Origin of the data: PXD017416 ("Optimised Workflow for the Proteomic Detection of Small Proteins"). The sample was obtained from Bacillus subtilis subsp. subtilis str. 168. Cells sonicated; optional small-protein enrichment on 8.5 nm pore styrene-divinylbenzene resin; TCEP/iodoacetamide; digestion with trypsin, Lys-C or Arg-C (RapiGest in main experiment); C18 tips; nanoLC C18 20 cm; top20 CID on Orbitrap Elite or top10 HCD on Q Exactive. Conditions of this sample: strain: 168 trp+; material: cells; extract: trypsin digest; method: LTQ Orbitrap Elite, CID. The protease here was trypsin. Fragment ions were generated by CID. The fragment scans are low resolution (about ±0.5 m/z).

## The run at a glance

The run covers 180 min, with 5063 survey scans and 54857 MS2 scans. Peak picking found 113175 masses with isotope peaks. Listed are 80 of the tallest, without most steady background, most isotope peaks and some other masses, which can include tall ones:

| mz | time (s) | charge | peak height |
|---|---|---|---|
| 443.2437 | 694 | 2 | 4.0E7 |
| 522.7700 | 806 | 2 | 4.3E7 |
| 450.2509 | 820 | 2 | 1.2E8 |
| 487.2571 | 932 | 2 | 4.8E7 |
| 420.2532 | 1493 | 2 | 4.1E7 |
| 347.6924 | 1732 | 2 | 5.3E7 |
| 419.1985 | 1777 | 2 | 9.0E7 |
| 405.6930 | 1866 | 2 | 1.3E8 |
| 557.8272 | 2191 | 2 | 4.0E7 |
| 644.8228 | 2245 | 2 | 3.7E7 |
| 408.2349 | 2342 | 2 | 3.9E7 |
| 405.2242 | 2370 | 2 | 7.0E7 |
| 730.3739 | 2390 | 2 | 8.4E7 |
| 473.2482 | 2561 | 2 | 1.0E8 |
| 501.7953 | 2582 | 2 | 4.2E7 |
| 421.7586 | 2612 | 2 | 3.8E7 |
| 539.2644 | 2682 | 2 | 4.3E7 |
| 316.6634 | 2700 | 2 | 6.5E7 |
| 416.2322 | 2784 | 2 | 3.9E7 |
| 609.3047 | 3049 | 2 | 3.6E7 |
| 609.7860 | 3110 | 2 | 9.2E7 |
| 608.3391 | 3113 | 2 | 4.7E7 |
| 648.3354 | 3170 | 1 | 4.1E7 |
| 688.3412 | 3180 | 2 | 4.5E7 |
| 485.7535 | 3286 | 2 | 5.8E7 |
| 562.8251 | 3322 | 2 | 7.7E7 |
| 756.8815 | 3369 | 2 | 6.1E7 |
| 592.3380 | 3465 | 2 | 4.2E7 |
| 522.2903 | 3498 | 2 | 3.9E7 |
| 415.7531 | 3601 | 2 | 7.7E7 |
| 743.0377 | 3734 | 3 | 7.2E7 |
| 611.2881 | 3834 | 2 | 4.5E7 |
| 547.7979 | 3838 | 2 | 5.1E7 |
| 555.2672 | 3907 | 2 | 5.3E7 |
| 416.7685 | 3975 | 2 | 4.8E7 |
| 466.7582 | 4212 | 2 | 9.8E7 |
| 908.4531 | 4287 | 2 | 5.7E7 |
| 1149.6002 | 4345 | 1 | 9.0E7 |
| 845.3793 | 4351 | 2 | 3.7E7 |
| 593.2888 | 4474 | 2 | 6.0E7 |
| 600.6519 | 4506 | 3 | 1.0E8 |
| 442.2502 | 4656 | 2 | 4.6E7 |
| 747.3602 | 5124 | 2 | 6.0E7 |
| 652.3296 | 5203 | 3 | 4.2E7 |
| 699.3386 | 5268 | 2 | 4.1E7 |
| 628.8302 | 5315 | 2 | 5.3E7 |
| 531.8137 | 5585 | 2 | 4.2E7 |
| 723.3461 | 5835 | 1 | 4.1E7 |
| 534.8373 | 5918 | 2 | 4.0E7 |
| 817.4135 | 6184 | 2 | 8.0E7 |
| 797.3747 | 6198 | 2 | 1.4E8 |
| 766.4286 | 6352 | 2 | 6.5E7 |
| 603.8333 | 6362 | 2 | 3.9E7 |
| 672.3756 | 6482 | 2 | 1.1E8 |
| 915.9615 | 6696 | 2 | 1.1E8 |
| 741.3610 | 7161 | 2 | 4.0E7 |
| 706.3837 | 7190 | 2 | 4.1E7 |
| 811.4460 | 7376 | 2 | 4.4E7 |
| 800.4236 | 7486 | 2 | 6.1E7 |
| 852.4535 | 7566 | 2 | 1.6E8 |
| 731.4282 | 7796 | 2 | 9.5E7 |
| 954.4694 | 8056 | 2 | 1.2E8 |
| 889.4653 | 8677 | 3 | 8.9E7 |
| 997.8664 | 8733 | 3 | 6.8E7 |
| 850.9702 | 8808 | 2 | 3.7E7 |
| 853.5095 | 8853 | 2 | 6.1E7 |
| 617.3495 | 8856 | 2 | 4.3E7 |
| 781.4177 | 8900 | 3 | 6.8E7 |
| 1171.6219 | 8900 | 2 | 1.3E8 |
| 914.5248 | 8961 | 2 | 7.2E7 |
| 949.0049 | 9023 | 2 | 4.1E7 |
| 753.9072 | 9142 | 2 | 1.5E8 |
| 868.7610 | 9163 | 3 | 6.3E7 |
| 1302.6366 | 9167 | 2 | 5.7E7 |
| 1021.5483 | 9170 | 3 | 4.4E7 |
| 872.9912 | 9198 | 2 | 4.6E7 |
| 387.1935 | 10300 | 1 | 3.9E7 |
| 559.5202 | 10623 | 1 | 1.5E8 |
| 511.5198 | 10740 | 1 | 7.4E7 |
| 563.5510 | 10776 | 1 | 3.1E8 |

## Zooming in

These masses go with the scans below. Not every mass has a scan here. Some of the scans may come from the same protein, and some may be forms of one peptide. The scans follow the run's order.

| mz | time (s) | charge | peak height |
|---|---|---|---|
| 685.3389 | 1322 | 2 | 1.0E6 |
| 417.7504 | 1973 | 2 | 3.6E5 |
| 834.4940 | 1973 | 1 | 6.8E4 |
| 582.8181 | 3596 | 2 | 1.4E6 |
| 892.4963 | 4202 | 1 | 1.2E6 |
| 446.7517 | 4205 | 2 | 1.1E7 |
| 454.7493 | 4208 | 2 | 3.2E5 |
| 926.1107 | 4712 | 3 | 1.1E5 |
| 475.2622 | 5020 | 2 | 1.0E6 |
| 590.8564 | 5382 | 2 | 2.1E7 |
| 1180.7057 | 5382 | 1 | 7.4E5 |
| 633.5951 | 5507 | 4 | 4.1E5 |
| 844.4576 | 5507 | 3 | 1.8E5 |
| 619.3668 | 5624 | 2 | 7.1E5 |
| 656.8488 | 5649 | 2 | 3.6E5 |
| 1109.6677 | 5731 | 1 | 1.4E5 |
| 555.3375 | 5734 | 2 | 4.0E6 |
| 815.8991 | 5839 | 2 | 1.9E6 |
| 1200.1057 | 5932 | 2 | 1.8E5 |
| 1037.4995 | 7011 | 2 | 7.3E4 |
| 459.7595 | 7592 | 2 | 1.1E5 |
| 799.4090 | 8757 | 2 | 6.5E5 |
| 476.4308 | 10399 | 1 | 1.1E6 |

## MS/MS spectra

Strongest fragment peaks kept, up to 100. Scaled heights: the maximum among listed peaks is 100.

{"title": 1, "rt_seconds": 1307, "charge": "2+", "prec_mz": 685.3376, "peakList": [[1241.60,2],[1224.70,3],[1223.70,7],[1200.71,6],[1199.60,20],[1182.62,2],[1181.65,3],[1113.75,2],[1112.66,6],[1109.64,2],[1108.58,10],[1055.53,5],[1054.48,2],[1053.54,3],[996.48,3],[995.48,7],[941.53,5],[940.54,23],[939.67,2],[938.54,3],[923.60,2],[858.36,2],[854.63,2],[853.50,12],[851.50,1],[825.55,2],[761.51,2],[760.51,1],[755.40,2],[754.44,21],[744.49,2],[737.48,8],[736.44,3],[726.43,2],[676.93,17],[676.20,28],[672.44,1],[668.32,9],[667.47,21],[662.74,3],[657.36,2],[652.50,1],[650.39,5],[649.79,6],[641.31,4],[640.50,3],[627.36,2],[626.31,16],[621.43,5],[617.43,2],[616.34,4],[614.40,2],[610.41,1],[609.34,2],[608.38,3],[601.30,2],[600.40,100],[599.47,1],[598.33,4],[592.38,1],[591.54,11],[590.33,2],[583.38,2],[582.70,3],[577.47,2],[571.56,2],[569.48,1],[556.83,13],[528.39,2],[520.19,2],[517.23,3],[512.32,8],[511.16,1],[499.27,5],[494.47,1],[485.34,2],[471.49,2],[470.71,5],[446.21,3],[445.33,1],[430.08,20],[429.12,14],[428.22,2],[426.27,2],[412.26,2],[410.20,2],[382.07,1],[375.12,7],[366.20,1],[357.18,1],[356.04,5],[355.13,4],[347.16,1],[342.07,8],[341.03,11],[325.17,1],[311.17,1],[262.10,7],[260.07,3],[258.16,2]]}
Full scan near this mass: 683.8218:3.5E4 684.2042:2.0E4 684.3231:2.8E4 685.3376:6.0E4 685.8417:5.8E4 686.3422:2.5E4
Fragment ions:
- y2 +DK, 262.10
- y3 +I, 375.12
- y4 +H, 512.32
- y5 +N, 626.31
- y6 +Q, 754.44
- y7 +V, 853.50
- y8 +S, 940.54
- y9 +D, 1055.53
- y10 +G, 1112.66
- y10 2+, 556.83
- y11 +S, 1199.60
- y11 2+, 600.40
- b5, 430.08
- b6 +S, 517.23
- b7 +V, 616.34
- b9 +QN, 858.36
- b10 +H, 995.48
- b11 +I, 1108.58
- b12 +D, 1223.70
- y5-H2O, 608.38
- y6-H2O, 736.44
- y6-NH3, 737.48
- y11-H2O, 1181.65
- y11-H2O 2+, 591.54
- b6-H2O, 499.27
- b7-H2O, 598.33
- precursor-H2O 2+, 676.20
- b7-H2O 13C, 599.47
- y5 13C, 627.36
- y6 13C, 755.40
- y7 13C, 854.63
- y8 13C, 941.53
- b10 13C, 996.48
- b11 13C, 1109.64
- y10 13C, 1113.75
- y11 13C, 1200.71
- b12 13C, 1224.70
Peptide matches:
#1 AVSGDSVQNHIDK 0.99
Protein: Lichenan-specific phosphotransferase enzyme IIB component (licB, P46318)

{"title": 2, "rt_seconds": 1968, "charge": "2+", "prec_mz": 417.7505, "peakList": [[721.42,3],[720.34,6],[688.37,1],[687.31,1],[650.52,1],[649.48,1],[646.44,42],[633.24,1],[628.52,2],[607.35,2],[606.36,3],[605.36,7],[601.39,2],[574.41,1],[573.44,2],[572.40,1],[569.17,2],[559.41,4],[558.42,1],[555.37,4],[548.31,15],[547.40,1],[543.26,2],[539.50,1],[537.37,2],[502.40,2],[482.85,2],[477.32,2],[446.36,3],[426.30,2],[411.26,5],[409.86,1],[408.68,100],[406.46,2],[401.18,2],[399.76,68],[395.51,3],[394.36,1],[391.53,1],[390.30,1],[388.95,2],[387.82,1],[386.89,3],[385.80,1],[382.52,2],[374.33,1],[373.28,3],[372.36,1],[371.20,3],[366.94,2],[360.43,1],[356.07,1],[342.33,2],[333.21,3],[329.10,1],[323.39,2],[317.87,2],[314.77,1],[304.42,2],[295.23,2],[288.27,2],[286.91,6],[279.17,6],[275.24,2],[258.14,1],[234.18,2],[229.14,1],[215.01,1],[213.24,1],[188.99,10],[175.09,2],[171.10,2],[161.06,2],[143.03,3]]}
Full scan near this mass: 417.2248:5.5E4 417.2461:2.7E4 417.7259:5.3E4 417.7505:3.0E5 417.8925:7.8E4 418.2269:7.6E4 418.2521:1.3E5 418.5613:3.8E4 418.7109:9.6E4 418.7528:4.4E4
Fragment ions:
- y2 +SK, 234.18
- y3 +V, 333.21
- y4 +L, 446.36
- y5 +L, 559.41
- y6 +S, 646.44
- b2 +ST, 188.99
- b4-H2O, 371.20
- a2, 161.06
- precursor-H2O 2+, 408.68
Peptide matches:
#1 STSLLVSK 0.99
Protein: Lichenan-specific phosphotransferase enzyme IIB component (licB, P46318)

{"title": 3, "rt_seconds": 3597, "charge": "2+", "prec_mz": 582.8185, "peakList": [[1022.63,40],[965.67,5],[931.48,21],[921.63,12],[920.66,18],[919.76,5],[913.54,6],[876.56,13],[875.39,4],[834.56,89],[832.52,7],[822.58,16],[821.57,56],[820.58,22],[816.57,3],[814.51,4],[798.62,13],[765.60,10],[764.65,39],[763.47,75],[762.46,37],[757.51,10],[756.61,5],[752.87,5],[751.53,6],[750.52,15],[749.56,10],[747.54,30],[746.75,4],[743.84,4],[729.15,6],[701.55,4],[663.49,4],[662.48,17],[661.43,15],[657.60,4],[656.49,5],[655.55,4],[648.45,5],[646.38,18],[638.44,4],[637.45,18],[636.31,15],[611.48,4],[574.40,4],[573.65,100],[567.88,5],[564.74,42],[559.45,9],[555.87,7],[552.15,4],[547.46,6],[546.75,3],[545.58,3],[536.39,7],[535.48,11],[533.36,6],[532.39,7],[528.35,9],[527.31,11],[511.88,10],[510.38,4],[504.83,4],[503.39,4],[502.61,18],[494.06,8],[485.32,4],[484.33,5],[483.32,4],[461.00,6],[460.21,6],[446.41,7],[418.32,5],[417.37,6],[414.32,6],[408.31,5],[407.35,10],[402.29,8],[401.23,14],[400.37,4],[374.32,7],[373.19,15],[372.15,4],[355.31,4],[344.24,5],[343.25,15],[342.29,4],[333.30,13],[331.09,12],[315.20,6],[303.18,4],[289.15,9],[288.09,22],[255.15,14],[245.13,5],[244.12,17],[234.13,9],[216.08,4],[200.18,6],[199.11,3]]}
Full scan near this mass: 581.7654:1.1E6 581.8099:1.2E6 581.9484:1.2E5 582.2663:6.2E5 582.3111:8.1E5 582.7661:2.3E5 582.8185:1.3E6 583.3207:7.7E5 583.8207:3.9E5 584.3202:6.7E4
Relative to scan 2, this peptide measures about 330.14 Da heavier. Recurring here: that scan's y2, y3, y4, y5 and y6.
Fragment ions:
- y2 +SK, 234.13
- y3 +V, 333.30
- y4 +L, 446.41
- y5 +L, 559.45
- y6 +S, 646.38
- y7 +T, 747.54
- y8 +S, 834.56
- y9 +M, 965.67
- y10 +G, 1022.63
- y10 2+, 511.88
- b3 +AAG, 200.18
- b4 +M, 331.09
- b9, 832.52
- b10 +V, 931.48
- y8-H2O, 816.57
- b9-H2O, 814.51
- b10-H2O, 913.54
- a4, 303.18
- precursor-H2O 2+, 573.65
Peptide matches:
#1 AAGMSTSLLVSK 0.99
Protein: Lichenan-specific phosphotransferase enzyme IIB component (licB, P46318)

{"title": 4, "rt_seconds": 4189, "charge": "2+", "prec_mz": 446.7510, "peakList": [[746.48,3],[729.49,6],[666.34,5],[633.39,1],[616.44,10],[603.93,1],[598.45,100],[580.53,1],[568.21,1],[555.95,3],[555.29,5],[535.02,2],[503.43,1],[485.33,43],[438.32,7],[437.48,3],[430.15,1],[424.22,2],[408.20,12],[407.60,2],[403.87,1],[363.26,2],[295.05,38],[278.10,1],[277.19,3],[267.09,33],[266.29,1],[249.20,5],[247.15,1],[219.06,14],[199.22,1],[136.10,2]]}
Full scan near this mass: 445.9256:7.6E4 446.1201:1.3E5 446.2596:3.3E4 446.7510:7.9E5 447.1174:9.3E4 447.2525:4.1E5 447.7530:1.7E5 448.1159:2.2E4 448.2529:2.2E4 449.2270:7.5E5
Fragment ions:
- y4, 485.33
- y5 +L, 598.45
- b2 +YM, 295.05
- b3 +L, 408.20
- b5 +PQ, 633.39
- b6 +L, 746.48
- b2-H2O, 277.19
- b5-NH3, 616.44
- a2, 267.09
Peptide matches:
#1 YMLPQLK 0.99
Protein: Lichenan-specific phosphotransferase enzyme IIB component (licB, P46318)

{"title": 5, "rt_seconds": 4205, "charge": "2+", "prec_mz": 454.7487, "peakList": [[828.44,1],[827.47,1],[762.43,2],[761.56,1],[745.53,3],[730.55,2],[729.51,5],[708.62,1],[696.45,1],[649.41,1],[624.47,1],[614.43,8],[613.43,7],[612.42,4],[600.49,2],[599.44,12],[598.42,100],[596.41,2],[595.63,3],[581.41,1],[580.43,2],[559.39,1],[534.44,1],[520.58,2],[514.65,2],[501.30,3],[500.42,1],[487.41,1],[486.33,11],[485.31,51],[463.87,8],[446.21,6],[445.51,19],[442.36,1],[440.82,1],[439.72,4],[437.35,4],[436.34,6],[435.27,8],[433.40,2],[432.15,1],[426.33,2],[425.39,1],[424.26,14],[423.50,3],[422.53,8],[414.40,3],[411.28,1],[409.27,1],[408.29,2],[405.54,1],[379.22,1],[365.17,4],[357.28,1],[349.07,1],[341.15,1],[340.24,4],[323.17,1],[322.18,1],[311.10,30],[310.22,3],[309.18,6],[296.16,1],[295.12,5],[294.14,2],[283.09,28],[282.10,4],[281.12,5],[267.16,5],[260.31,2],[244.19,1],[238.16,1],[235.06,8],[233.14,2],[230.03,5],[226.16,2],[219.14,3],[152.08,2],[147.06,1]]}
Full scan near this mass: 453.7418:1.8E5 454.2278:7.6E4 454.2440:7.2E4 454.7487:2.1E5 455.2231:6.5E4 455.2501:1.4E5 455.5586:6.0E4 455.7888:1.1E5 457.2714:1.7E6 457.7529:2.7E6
Relative to scan 4, this peptide measures about 16.00 Da heavier. Recurring here: scan 4's y4 and y5. Moved by the same mass: scan 4's b2 to 311.10, b3 to 424.26, b6 to 762.43.
Fragment ions:
- y2 +LK, 260.31
- y4 +PQ, 485.31
- y5 +L, 598.42
- b2 +YM[Oxidation], 311.10
- b3 +L, 424.26
- b6 +PQL, 762.43
- a2, 283.09
- precursor-H2O 2+, 445.51
- b3 13C, 425.39
- y4 13C, 486.33
- y5 13C, 599.44
Peptide matches:
#1 YM[Oxidation]LPQLK 0.95
Protein: Lichenan-specific phosphotransferase enzyme IIB component (licB, P46318)

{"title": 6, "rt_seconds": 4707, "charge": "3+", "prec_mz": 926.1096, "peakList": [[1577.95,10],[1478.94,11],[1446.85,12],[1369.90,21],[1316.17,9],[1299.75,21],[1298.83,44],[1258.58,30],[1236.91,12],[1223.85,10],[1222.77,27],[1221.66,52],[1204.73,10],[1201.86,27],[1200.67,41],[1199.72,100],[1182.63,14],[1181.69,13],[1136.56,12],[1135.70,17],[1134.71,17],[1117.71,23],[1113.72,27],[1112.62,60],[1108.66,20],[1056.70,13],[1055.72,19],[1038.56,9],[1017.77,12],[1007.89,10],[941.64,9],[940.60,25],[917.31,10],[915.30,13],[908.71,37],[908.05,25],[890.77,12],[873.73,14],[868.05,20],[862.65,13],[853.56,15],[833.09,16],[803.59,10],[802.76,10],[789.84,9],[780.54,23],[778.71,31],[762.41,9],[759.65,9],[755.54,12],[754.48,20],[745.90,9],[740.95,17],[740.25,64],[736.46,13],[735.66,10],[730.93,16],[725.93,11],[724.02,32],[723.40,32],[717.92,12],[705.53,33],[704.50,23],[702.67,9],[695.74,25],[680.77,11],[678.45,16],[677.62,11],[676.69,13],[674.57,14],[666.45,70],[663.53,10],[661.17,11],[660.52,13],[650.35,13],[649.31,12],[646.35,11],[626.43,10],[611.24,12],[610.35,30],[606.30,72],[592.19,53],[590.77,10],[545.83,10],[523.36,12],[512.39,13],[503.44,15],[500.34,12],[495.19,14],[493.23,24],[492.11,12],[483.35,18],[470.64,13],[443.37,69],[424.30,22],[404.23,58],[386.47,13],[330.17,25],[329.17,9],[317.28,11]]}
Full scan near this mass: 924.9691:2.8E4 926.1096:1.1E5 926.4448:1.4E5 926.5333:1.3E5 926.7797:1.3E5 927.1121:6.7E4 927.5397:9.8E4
Compared with scan 1, the neutral mass is about 1406.65 Da heavier. Shared peaks include that scan's y4, y5, y6, y7, y8, y9, y10 and y11.
Fragment ions:
- y4, 512.39
- y5 +N, 626.43
- y6 +Q, 754.48
- y7 +V, 853.56
- y8 +S, 940.60
- y9 +D, 1055.72
- y10 +G, 1112.62
- y11 +S, 1199.72
- y12 +V, 1298.83
- y13 +A, 1369.90
- y14 2+ +W, 778.71
- b11, 1221.66
- b12 2+ +W, 704.50
- b13 2+ +A, 740.25
- b14 +V, 1577.95
- b15 2+ +S, 833.09
- y6-H2O, 736.46
- y9-NH3, 1038.56
- y11-NH3, 1182.63
- y6 13C, 755.54
- y8 13C, 941.64
- y9 13C, 1056.70
- y10 13C, 1113.72
- y11 13C, 1200.67
- b11 13C, 1222.77
- y12 13C, 1299.75
Peptide matches:
#1 SAQEQGKDYTIWAVSGDSVQNHIDK 0.99
Protein: Lichenan-specific phosphotransferase enzyme IIB component (licB, P46318)

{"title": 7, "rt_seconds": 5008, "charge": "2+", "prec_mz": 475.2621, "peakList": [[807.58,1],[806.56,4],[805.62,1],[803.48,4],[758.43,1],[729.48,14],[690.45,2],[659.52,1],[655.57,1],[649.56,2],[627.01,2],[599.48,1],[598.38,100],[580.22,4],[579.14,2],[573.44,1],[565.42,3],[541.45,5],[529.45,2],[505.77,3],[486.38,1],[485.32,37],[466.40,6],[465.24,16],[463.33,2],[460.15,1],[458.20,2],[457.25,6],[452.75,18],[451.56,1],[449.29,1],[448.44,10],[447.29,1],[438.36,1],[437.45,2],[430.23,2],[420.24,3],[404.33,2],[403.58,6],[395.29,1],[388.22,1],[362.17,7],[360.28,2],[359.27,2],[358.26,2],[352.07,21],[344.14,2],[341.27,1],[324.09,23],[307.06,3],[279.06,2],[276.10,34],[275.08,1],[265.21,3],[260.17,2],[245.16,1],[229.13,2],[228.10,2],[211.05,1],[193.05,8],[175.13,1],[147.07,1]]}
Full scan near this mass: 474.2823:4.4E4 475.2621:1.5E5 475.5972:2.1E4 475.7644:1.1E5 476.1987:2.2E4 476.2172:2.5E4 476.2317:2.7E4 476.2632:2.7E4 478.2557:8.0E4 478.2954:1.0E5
Relative to scan 4, this peptide measures about 57.02 Da heavier. The peaks in common include that scan's y4 and y5. Shifted by that mass: scan 4's b2 to 352.07, b3 to 465.24, b6 to 803.48.
Fragment ions:
- y4, 485.32
- y5 +L, 598.38
- y6 +M, 729.48
- b2 +[Carbamidomethyl]-YM, 352.07
- b3 +L, 465.24
- b6 +PQL, 803.48
- a1, 193.05
- a2, 324.09
- y4 13C, 486.38
- y5 13C, 599.48
Peptide matches:
#1 [Carbamidomethyl]-YMLPQLK 0.75
#2 none of these 0.25
Protein: Lichenan-specific phosphotransferase enzyme IIB component (licB, P46318), if the peptide is right

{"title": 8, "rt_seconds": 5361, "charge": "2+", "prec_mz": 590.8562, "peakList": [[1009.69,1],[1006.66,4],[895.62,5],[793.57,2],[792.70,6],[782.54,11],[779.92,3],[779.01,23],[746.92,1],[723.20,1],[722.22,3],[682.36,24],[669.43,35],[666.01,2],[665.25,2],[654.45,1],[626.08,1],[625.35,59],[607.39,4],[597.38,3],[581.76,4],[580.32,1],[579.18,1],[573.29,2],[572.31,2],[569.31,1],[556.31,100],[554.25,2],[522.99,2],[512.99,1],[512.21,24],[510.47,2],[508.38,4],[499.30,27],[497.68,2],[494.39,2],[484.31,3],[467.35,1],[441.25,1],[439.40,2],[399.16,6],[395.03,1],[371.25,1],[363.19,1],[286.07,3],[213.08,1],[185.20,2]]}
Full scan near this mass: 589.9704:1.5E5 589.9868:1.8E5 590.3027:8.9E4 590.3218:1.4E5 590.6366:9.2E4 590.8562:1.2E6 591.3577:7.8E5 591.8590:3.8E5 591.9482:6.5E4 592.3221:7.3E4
Fragment ions:
- y4, 499.30
- y5 +G, 556.31
- y6 +L, 669.43
- y7 +L, 782.54
- y8 +L, 895.62
- y9 2+ +V, 497.68
- b3 +ADV, 286.07
- b4 +L, 399.16
- b5 +L, 512.21
- b6 +L, 625.35
- b7 +G, 682.36
- b10 +PQV, 1006.66
- b6-H2O, 607.39
- a5, 484.31
- a6, 597.38
- precursor-H2O 2+, 581.76
Peptide matches:
#1 ADVLLLGPQVR 0.99
Protein: Lichenan-specific phosphotransferase enzyme IIB component (licB, P46318)

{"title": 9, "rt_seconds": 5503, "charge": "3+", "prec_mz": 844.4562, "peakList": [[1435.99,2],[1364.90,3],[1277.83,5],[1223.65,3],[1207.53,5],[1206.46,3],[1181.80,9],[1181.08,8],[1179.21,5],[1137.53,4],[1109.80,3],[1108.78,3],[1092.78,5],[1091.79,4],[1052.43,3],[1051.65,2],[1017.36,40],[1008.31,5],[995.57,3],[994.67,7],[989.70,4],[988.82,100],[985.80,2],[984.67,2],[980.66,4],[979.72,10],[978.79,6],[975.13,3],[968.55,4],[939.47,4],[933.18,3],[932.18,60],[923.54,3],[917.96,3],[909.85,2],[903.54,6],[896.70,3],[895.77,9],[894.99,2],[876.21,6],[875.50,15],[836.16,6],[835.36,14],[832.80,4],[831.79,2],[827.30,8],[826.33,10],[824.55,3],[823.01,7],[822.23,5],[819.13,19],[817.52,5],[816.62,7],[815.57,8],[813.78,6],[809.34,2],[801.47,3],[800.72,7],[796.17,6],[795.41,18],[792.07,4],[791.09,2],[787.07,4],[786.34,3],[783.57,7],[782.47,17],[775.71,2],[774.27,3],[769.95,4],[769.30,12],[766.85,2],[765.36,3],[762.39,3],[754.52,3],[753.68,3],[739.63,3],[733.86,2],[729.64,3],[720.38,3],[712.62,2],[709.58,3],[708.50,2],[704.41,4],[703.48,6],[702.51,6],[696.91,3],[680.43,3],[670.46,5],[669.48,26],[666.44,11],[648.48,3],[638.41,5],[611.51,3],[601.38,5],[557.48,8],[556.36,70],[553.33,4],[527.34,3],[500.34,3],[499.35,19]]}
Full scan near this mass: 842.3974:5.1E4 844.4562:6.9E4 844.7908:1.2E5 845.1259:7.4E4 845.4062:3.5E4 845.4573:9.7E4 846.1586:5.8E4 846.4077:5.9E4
Relative to scan 8, this peptide measures about 1350.65 Da heavier. The peaks in common include that scan's y4, y5, y6, y7 and y8.
Fragment ions:
- y4, 499.35
- y5 +G, 556.36
- y6 +L, 669.48
- y7 +L, 782.47
- y8 +L, 895.77
- y9 +V, 994.67
- y10 +D, 1109.80
- y19 2+, 1051.65
- y22 2+ +SGD, 1181.08
- b12, 1223.65
- b16 2+, 819.13
- b17 2+ +L, 875.50
- b18 2+ +L, 932.18
- b19 2+ +L, 988.82
- b20 2+ +G, 1017.36
- b23 2+ +PQV, 1179.21
- b19-H2O 2+, 979.72
- y14 2+ or b15 2+, 769.30
- y4 13C, 500.34
- y5 13C, 557.48
- y6 13C, 670.46
- y7 13C, 783.57
- y8 13C, 896.70
Peptide matches:
#1 AVSGDSVQNHIDKADVLLLGPQVR 0.99
Protein: Lichenan-specific phosphotransferase enzyme IIB component (licB, P46318)

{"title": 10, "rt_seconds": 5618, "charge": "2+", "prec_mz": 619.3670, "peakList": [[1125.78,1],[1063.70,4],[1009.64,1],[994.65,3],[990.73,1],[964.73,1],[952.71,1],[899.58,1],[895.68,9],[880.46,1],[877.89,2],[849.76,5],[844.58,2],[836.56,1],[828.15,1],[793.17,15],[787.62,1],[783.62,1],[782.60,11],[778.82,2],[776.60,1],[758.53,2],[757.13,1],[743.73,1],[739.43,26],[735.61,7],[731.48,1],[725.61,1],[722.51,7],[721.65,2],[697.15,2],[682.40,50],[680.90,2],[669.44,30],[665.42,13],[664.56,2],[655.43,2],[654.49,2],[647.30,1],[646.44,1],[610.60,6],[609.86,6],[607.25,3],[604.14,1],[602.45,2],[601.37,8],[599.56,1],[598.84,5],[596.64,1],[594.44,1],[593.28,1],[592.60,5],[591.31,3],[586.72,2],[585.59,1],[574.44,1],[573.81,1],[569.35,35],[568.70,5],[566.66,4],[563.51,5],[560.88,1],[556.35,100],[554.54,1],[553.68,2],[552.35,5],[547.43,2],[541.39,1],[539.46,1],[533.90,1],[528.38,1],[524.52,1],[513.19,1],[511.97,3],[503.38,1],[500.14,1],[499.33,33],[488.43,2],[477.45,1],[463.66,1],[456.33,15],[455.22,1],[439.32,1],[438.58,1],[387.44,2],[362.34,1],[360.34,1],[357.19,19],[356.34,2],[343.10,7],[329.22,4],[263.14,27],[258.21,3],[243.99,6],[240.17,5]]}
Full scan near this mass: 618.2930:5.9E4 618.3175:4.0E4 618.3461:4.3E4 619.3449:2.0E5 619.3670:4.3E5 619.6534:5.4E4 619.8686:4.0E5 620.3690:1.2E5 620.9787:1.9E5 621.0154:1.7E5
Against scan 8, the neutral mass is about 57.02 Da heavier. Shared peaks include that scan's y4, y5, y6, y7 and y8. Shifted by that mass: scan 8's b3 to 343.10, b4 to 456.33, b5 to 569.35, b6 to 682.40, b7 to 739.43.
Fragment ions:
- y4, 499.33
- y5 +G, 556.35
- y6 +L, 669.44
- y7 +L, 782.60
- y8 +L, 895.68
- y9 +V, 994.65
- b2 +[Carbamidomethyl]-AD, 243.99
- b3 +V, 343.10
- b4 +L, 456.33
- b5 +L, 569.35
- b6 +L, 682.40
- b7 +G, 739.43
- b10 +PQV, 1063.70
- b5-NH3, 552.35
- b6-NH3, 665.42
- precursor-H2O 2+, 610.60
- y4 13C, 500.14
- y7 13C, 783.62
Peptide matches:
#1 [Carbamidomethyl]-ADVLLLGPQVR 0.70
#2 none of these 0.30
Protein: Lichenan-specific phosphotransferase enzyme IIB component (licB, P46318), if the peptide is right

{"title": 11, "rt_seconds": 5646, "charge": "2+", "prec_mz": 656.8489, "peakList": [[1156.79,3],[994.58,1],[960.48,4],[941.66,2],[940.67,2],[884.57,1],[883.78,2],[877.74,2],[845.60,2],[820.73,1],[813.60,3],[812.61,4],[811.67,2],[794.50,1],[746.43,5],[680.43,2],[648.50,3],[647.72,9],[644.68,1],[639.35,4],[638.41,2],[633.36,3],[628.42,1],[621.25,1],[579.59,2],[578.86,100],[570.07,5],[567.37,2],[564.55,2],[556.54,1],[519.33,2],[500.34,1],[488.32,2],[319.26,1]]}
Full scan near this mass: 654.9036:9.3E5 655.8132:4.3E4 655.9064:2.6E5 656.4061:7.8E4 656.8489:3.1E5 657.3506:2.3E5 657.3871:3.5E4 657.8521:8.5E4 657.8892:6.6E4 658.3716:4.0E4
Fragment ions:
- y4, 519.33
- y5 +N, 633.36
- y6 +I, 746.43
- y8 +DV, 960.48
- y10 +PV, 1156.79
- y10 2+, 578.86
- b6, 567.37
- b7 +I, 680.43
- b8 +N, 794.50
- b10 +TV, 994.58
- precursor-H2O 2+, 647.72
Peptide matches:
#1 GVPVDVINTVHY 0.99
Protein: Lichenan-specific phosphotransferase enzyme IIB component (licB, P46318)

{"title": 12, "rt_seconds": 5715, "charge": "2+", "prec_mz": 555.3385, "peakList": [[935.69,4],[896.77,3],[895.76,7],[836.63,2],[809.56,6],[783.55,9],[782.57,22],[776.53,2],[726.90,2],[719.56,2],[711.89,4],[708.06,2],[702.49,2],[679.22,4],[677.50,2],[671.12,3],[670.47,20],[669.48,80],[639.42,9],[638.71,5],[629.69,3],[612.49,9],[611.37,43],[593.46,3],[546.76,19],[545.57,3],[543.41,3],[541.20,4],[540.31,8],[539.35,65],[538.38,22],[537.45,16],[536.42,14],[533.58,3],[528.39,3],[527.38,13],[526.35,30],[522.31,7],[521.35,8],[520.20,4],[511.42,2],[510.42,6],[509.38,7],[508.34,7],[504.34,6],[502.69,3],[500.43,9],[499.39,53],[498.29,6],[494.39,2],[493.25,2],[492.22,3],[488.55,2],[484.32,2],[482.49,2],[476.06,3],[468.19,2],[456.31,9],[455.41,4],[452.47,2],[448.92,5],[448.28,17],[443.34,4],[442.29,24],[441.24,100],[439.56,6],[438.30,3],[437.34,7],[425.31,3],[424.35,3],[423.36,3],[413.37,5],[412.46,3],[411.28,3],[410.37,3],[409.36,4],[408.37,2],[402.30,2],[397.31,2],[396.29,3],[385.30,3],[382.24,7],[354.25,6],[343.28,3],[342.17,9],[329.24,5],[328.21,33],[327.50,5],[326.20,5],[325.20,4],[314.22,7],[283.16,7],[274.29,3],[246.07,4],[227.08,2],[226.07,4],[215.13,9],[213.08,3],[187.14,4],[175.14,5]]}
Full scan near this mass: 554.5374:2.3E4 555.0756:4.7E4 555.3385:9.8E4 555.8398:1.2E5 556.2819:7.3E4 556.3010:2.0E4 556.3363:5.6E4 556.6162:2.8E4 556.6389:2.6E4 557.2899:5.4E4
Relative to scan 8, this peptide measures about 71.04 Da lighter. Shared peaks include scan 8's y4, y6 and y7. Shifted by that mass: scan 8's b3 to 215.13 (b2 here), b4 to 328.21 (b3 here), b5 to 441.24 (b4 here), b7 to 611.37 (b6 here).
Fragment ions:
- y1 +R, 175.14
- y2 +V, 274.29
- y3 +Q, 402.30
- y4 +P, 499.39
- y6 +LG, 669.48
- y7 +L, 782.57
- y8 2+ +L, 448.28
- b2 +DV, 215.13
- b3 +L, 328.21
- b4 +L, 441.24
- b6 +LG, 611.37
- y5-H2O, 538.38
- y5-NH3, 539.35
- b4-H2O, 423.36
- b5-H2O, 536.42
- b6-H2O, 593.46
- a2, 187.14
- a4, 413.37
- a5, 526.35
- b4 13C, 442.29
- y4 13C, 500.43
- y5-NH3 13C, 540.31
- b6 13C, 612.49
- y6 13C, 670.47
- y7 13C, 783.55
Peptide matches:
#1 DVLLLGPQVR 0.99
Protein: Lichenan-specific phosphotransferase enzyme IIB component (licB, P46318)

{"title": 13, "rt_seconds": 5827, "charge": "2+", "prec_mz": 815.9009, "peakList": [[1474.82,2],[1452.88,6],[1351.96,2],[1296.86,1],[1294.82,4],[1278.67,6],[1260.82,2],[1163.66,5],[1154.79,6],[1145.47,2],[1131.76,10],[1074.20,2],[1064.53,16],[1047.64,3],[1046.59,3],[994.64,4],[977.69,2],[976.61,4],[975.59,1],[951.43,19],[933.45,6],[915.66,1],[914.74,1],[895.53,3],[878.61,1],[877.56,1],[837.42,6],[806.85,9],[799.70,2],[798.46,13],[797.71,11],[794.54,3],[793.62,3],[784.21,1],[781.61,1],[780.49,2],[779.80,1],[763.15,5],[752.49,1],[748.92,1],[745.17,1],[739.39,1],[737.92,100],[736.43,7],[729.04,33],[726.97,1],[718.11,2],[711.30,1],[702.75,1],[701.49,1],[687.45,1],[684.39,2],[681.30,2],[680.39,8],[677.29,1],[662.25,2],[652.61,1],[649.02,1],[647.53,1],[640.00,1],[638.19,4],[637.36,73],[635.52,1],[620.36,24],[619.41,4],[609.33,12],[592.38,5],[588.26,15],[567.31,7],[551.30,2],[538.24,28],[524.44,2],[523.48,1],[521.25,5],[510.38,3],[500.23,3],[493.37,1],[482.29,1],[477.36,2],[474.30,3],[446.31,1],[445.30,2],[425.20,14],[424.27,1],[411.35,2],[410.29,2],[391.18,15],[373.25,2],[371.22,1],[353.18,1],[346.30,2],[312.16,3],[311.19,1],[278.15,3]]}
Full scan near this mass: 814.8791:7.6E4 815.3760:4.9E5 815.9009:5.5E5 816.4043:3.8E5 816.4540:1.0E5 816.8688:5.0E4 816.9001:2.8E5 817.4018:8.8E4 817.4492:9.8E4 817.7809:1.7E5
Relative to scan 11, this peptide measures about 318.10 Da heavier. Recurring here: that scan's b6, b7, b8 and b10. Shifted by that mass, divided by the ion's charge: scan 11's y4 to 837.42 (y7 here), y5 to 951.43 (y8 here), y6 to 1064.53 (y9 here), y8 to 1278.67 (y11 here), y10 2+ to 737.92 (y13 2+ here).
Fragment ions:
- y4, 500.23
- y5 +H, 637.36
- y6 +V, 736.43
- y7 +T, 837.42
- y8 +N, 951.43
- y9 +I, 1064.53
- y10 +V, 1163.66
- y11 +D, 1278.67
- y13 2+ +PV, 737.92
- b6, 567.31
- b7 +I, 680.39
- b8 +N, 794.54
- b9 +T, 895.53
- b10 +V, 994.64
- b11 +H, 1131.76
- b12 +Y, 1294.82
- b14 +GT, 1452.88
- y5-H2O, 619.41
- y5-NH3, 620.36
- y7-H2O 2+, 410.29
- y8-H2O, 933.45
- y9-H2O, 1046.59
- y13-H2O 2+, 729.04
- b10-H2O, 976.61
- precursor-H2O 2+, 806.85
- y5 13C, 638.19
- b7 13C, 681.30
Peptide matches:
#1 GVPVDVINTVHYGTC[Carbamidomethyl] 0.99
Protein: Lichenan-specific phosphotransferase enzyme IIB component (licB, P46318)

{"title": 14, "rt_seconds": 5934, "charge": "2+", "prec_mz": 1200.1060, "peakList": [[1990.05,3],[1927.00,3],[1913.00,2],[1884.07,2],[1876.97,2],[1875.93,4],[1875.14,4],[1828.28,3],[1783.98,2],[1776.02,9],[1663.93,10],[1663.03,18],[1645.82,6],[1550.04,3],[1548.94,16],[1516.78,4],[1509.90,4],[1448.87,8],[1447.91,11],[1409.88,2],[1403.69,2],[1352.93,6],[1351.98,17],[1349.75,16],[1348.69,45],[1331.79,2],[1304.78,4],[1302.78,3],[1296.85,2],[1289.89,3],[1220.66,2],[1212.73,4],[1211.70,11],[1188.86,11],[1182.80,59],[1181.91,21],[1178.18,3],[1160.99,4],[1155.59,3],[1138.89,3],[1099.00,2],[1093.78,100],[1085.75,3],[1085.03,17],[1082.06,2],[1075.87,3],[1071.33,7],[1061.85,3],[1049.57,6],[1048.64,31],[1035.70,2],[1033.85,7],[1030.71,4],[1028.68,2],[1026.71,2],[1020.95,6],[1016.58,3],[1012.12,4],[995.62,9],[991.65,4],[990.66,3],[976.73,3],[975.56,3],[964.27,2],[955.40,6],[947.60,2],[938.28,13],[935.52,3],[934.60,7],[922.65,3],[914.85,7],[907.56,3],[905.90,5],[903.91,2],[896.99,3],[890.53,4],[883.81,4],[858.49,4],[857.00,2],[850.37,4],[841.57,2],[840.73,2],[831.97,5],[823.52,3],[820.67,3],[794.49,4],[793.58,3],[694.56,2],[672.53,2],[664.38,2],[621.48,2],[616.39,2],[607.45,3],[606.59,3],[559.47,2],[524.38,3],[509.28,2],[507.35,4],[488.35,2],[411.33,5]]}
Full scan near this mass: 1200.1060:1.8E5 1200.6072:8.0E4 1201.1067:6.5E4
Fragment ions:
- y4, 488.35
- y5 +A, 559.47
- y6 +G, 616.39
- y8 +C[Carbamidomethyl]N, 890.53
- y9 +T, 991.65
- y10 +G, 1048.64
- y11 +Y, 1211.70
- y12 +H, 1348.69
- y13 +V, 1447.91
- y14 +T, 1548.94
- y15 +N, 1663.03
- y16 +I, 1776.02
- y17 +V, 1875.14
- y17 2+, 938.28
- y18 +D, 1990.05
- y18 2+, 995.62
- y20 2+ +PV, 1093.78
- b11, 1188.86
- b12 +Y, 1351.98
- b14 +GT, 1509.90
- b16 +C[Carbamidomethyl]N, 1783.98
- y10-H2O, 1030.71
- y12-NH3, 1331.79
- b5-H2O, 507.35
- b9-H2O, 934.60
- b10-H2O, 1033.85
- a18, 1884.07
- b9-H2O 13C, 935.52
- y10 13C, 1049.57
- y11 13C, 1212.73
- y12 13C, 1349.75
- b12 13C, 1352.93
- y13 13C, 1448.87
- y14 13C, 1550.04
- y15 13C, 1663.93
Peptide matches:
#1 [Carbamidomethyl]-GVPVDVINTVHYGTC[Carbamidomethyl]NGAEVLK 0.50
#2 none of these 0.50
Protein: Lichenan-specific phosphotransferase enzyme IIB component (licB, P46318), if the peptide is right

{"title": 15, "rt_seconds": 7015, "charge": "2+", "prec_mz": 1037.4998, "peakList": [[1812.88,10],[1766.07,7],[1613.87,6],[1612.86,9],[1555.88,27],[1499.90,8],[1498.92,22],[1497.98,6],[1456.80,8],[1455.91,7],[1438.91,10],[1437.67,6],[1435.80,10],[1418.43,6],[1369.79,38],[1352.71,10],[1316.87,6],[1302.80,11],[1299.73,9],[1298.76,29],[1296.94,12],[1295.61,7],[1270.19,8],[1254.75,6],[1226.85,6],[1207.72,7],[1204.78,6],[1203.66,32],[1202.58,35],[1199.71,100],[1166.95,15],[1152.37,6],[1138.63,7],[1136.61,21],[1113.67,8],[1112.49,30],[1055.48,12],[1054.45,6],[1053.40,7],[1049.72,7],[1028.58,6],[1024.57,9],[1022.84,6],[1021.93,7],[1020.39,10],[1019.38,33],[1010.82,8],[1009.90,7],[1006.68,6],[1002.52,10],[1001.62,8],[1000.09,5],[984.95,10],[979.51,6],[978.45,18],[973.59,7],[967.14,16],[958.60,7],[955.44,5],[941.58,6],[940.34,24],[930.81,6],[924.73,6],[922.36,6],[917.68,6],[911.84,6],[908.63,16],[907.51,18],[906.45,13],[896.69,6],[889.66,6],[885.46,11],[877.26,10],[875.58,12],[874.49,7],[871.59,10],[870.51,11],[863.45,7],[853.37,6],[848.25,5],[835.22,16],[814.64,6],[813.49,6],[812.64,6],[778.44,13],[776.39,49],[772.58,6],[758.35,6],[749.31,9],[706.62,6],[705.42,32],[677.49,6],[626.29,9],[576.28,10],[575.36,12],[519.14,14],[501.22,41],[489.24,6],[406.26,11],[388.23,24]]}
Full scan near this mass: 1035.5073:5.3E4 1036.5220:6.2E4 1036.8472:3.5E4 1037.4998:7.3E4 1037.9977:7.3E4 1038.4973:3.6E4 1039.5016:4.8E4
Compared with scan 6, the neutral mass is about 702.32 Da lighter. Recurring here: that scan's y7, y8, y9, y10, y11, y12, y13 and y14 2+. Moved by the same mass: scan 6's b11 to 519.14 (b4 here), b14 to 875.58 (b7 here).
Fragment ions:
- y5, 626.29
- y7 +VQ, 853.37
- y8 +S, 940.34
- y9 +D, 1055.48
- y10 +G, 1112.49
- y11 +S, 1199.71
- y12 +V, 1298.76
- y13 +A, 1369.79
- y14 +W, 1555.88
- y14 2+, 778.44
- y15 2+ +I, 835.22
- y16 2+ +T, 885.46
- y17 2+ +Y, 967.14
- b3 +[Delta:H(2)C(2)]-DYT, 406.26
- b4 +I, 519.14
- b5 +W, 705.42
- b6 +A, 776.39
- b7 +V, 875.58
- b9 +SG, 1019.38
- b16, 1812.88
- y13-NH3, 1352.71
- b3-H2O, 388.23
- b4-H2O, 501.22
- b6-H2O, 758.35
- b9-H2O, 1001.62
- b12-H2O, 1302.80
- a5, 677.49
- precursor-H2O 2+, 1028.58
- b5 13C, 706.62
- b9 13C, 1020.39
- y10 13C, 1113.67
- y12 13C, 1299.73
Peptide matches:
#1 [Delta:H(2)C(2)]-DYTIWAVSGDSVQNHIDK 0.90
Protein: Lichenan-specific phosphotransferase enzyme IIB component (licB, P46318)

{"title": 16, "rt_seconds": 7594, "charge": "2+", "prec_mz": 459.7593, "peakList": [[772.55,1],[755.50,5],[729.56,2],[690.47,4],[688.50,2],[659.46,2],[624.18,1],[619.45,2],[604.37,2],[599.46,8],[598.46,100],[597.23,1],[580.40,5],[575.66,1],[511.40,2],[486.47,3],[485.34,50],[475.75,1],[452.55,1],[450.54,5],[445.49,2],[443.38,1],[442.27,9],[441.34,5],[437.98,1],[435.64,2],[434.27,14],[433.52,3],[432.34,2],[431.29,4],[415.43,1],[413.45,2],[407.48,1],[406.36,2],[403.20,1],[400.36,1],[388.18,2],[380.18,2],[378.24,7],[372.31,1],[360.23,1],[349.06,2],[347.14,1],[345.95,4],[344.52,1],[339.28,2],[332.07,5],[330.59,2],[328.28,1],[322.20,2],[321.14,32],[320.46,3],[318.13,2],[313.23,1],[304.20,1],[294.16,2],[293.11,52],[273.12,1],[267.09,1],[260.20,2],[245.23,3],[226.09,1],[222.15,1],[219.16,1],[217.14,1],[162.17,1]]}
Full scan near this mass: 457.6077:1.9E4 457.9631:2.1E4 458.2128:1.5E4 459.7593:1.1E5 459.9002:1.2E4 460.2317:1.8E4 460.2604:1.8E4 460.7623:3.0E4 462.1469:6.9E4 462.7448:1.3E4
Compared with scan 4, the neutral mass is about 26.02 Da heavier. Shared peaks include scan 4's y4 and y5. Shifted by that mass: scan 4's b2 to 321.14, b3 to 434.27, b5 to 659.46.
Fragment ions:
- y2 +LK, 260.20
- y4 +PQ, 485.34
- y5 +L, 598.46
- b2 +[Delta:H(2)C(2)]-YM, 321.14
- b3 +L, 434.27
- b5 +PQ, 659.46
- y5-H2O, 580.40
- b6-NH3, 755.50
- a2, 293.11
- y4 13C, 486.47
- y5 13C, 599.46
Peptide matches:
#1 [Delta:H(2)C(2)]-YMLPQLK 0.50
#2 none of these 0.50
Protein: Lichenan-specific phosphotransferase enzyme IIB component (licB, P46318), if the peptide is right

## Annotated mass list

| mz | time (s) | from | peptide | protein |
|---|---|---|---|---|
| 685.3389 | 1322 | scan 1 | AVSGDSVQNHIDK | licB |
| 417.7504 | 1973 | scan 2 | STSLLVSK | licB |
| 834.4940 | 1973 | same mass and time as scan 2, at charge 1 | STSLLVSK | licB |
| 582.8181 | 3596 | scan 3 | AAGMSTSLLVSK | licB |
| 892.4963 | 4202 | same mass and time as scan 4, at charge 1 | YMLPQLK | licB |
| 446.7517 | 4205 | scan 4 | YMLPQLK | licB |
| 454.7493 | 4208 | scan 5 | YM[Oxidation]LPQLK | licB |
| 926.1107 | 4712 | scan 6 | SAQEQGKDYTIWAVSGDSVQNHIDK | licB |
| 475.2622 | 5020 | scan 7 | [Carbamidomethyl]-YMLPQLK (uncertain) | licB, if the peptide is right |
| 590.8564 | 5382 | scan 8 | ADVLLLGPQVR | licB |
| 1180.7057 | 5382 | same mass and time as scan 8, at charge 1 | ADVLLLGPQVR | licB |
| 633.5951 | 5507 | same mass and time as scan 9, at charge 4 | AVSGDSVQNHIDKADVLLLGPQVR | licB |
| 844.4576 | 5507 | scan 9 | AVSGDSVQNHIDKADVLLLGPQVR | licB |
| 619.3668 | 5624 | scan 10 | [Carbamidomethyl]-ADVLLLGPQVR (uncertain) | licB, if the peptide is right |
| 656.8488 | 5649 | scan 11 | GVPVDVINTVHY | licB |
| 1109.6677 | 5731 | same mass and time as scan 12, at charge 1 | DVLLLGPQVR | licB |
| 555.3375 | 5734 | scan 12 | DVLLLGPQVR | licB |
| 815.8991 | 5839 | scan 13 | GVPVDVINTVHYGTC[Carbamidomethyl] | licB |
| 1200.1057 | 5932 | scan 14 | [Carbamidomethyl]-GVPVDVINTVHYGTC[Carbamidomethyl]NGAEVLK (uncertain) | licB, if the peptide is right |
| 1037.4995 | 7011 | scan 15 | [Delta:H(2)C(2)]-DYTIWAVSGDSVQNHIDK | licB |
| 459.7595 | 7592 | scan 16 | [Delta:H(2)C(2)]-YMLPQLK (uncertain) | licB, if the peptide is right |
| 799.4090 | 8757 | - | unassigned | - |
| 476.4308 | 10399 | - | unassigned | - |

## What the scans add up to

- Scans 1, 2, 3, 4, 5, 6, 8, 9, 11, 12, 13 and 15: 11 peptides of Lichenan-specific phosphotransferase enzyme IIB component (licB, P46318). These scans cover residues 8-19, 23-65 and 72-86 of its 102 residues. Scans 7, 10, 14 and 16 may belong here too.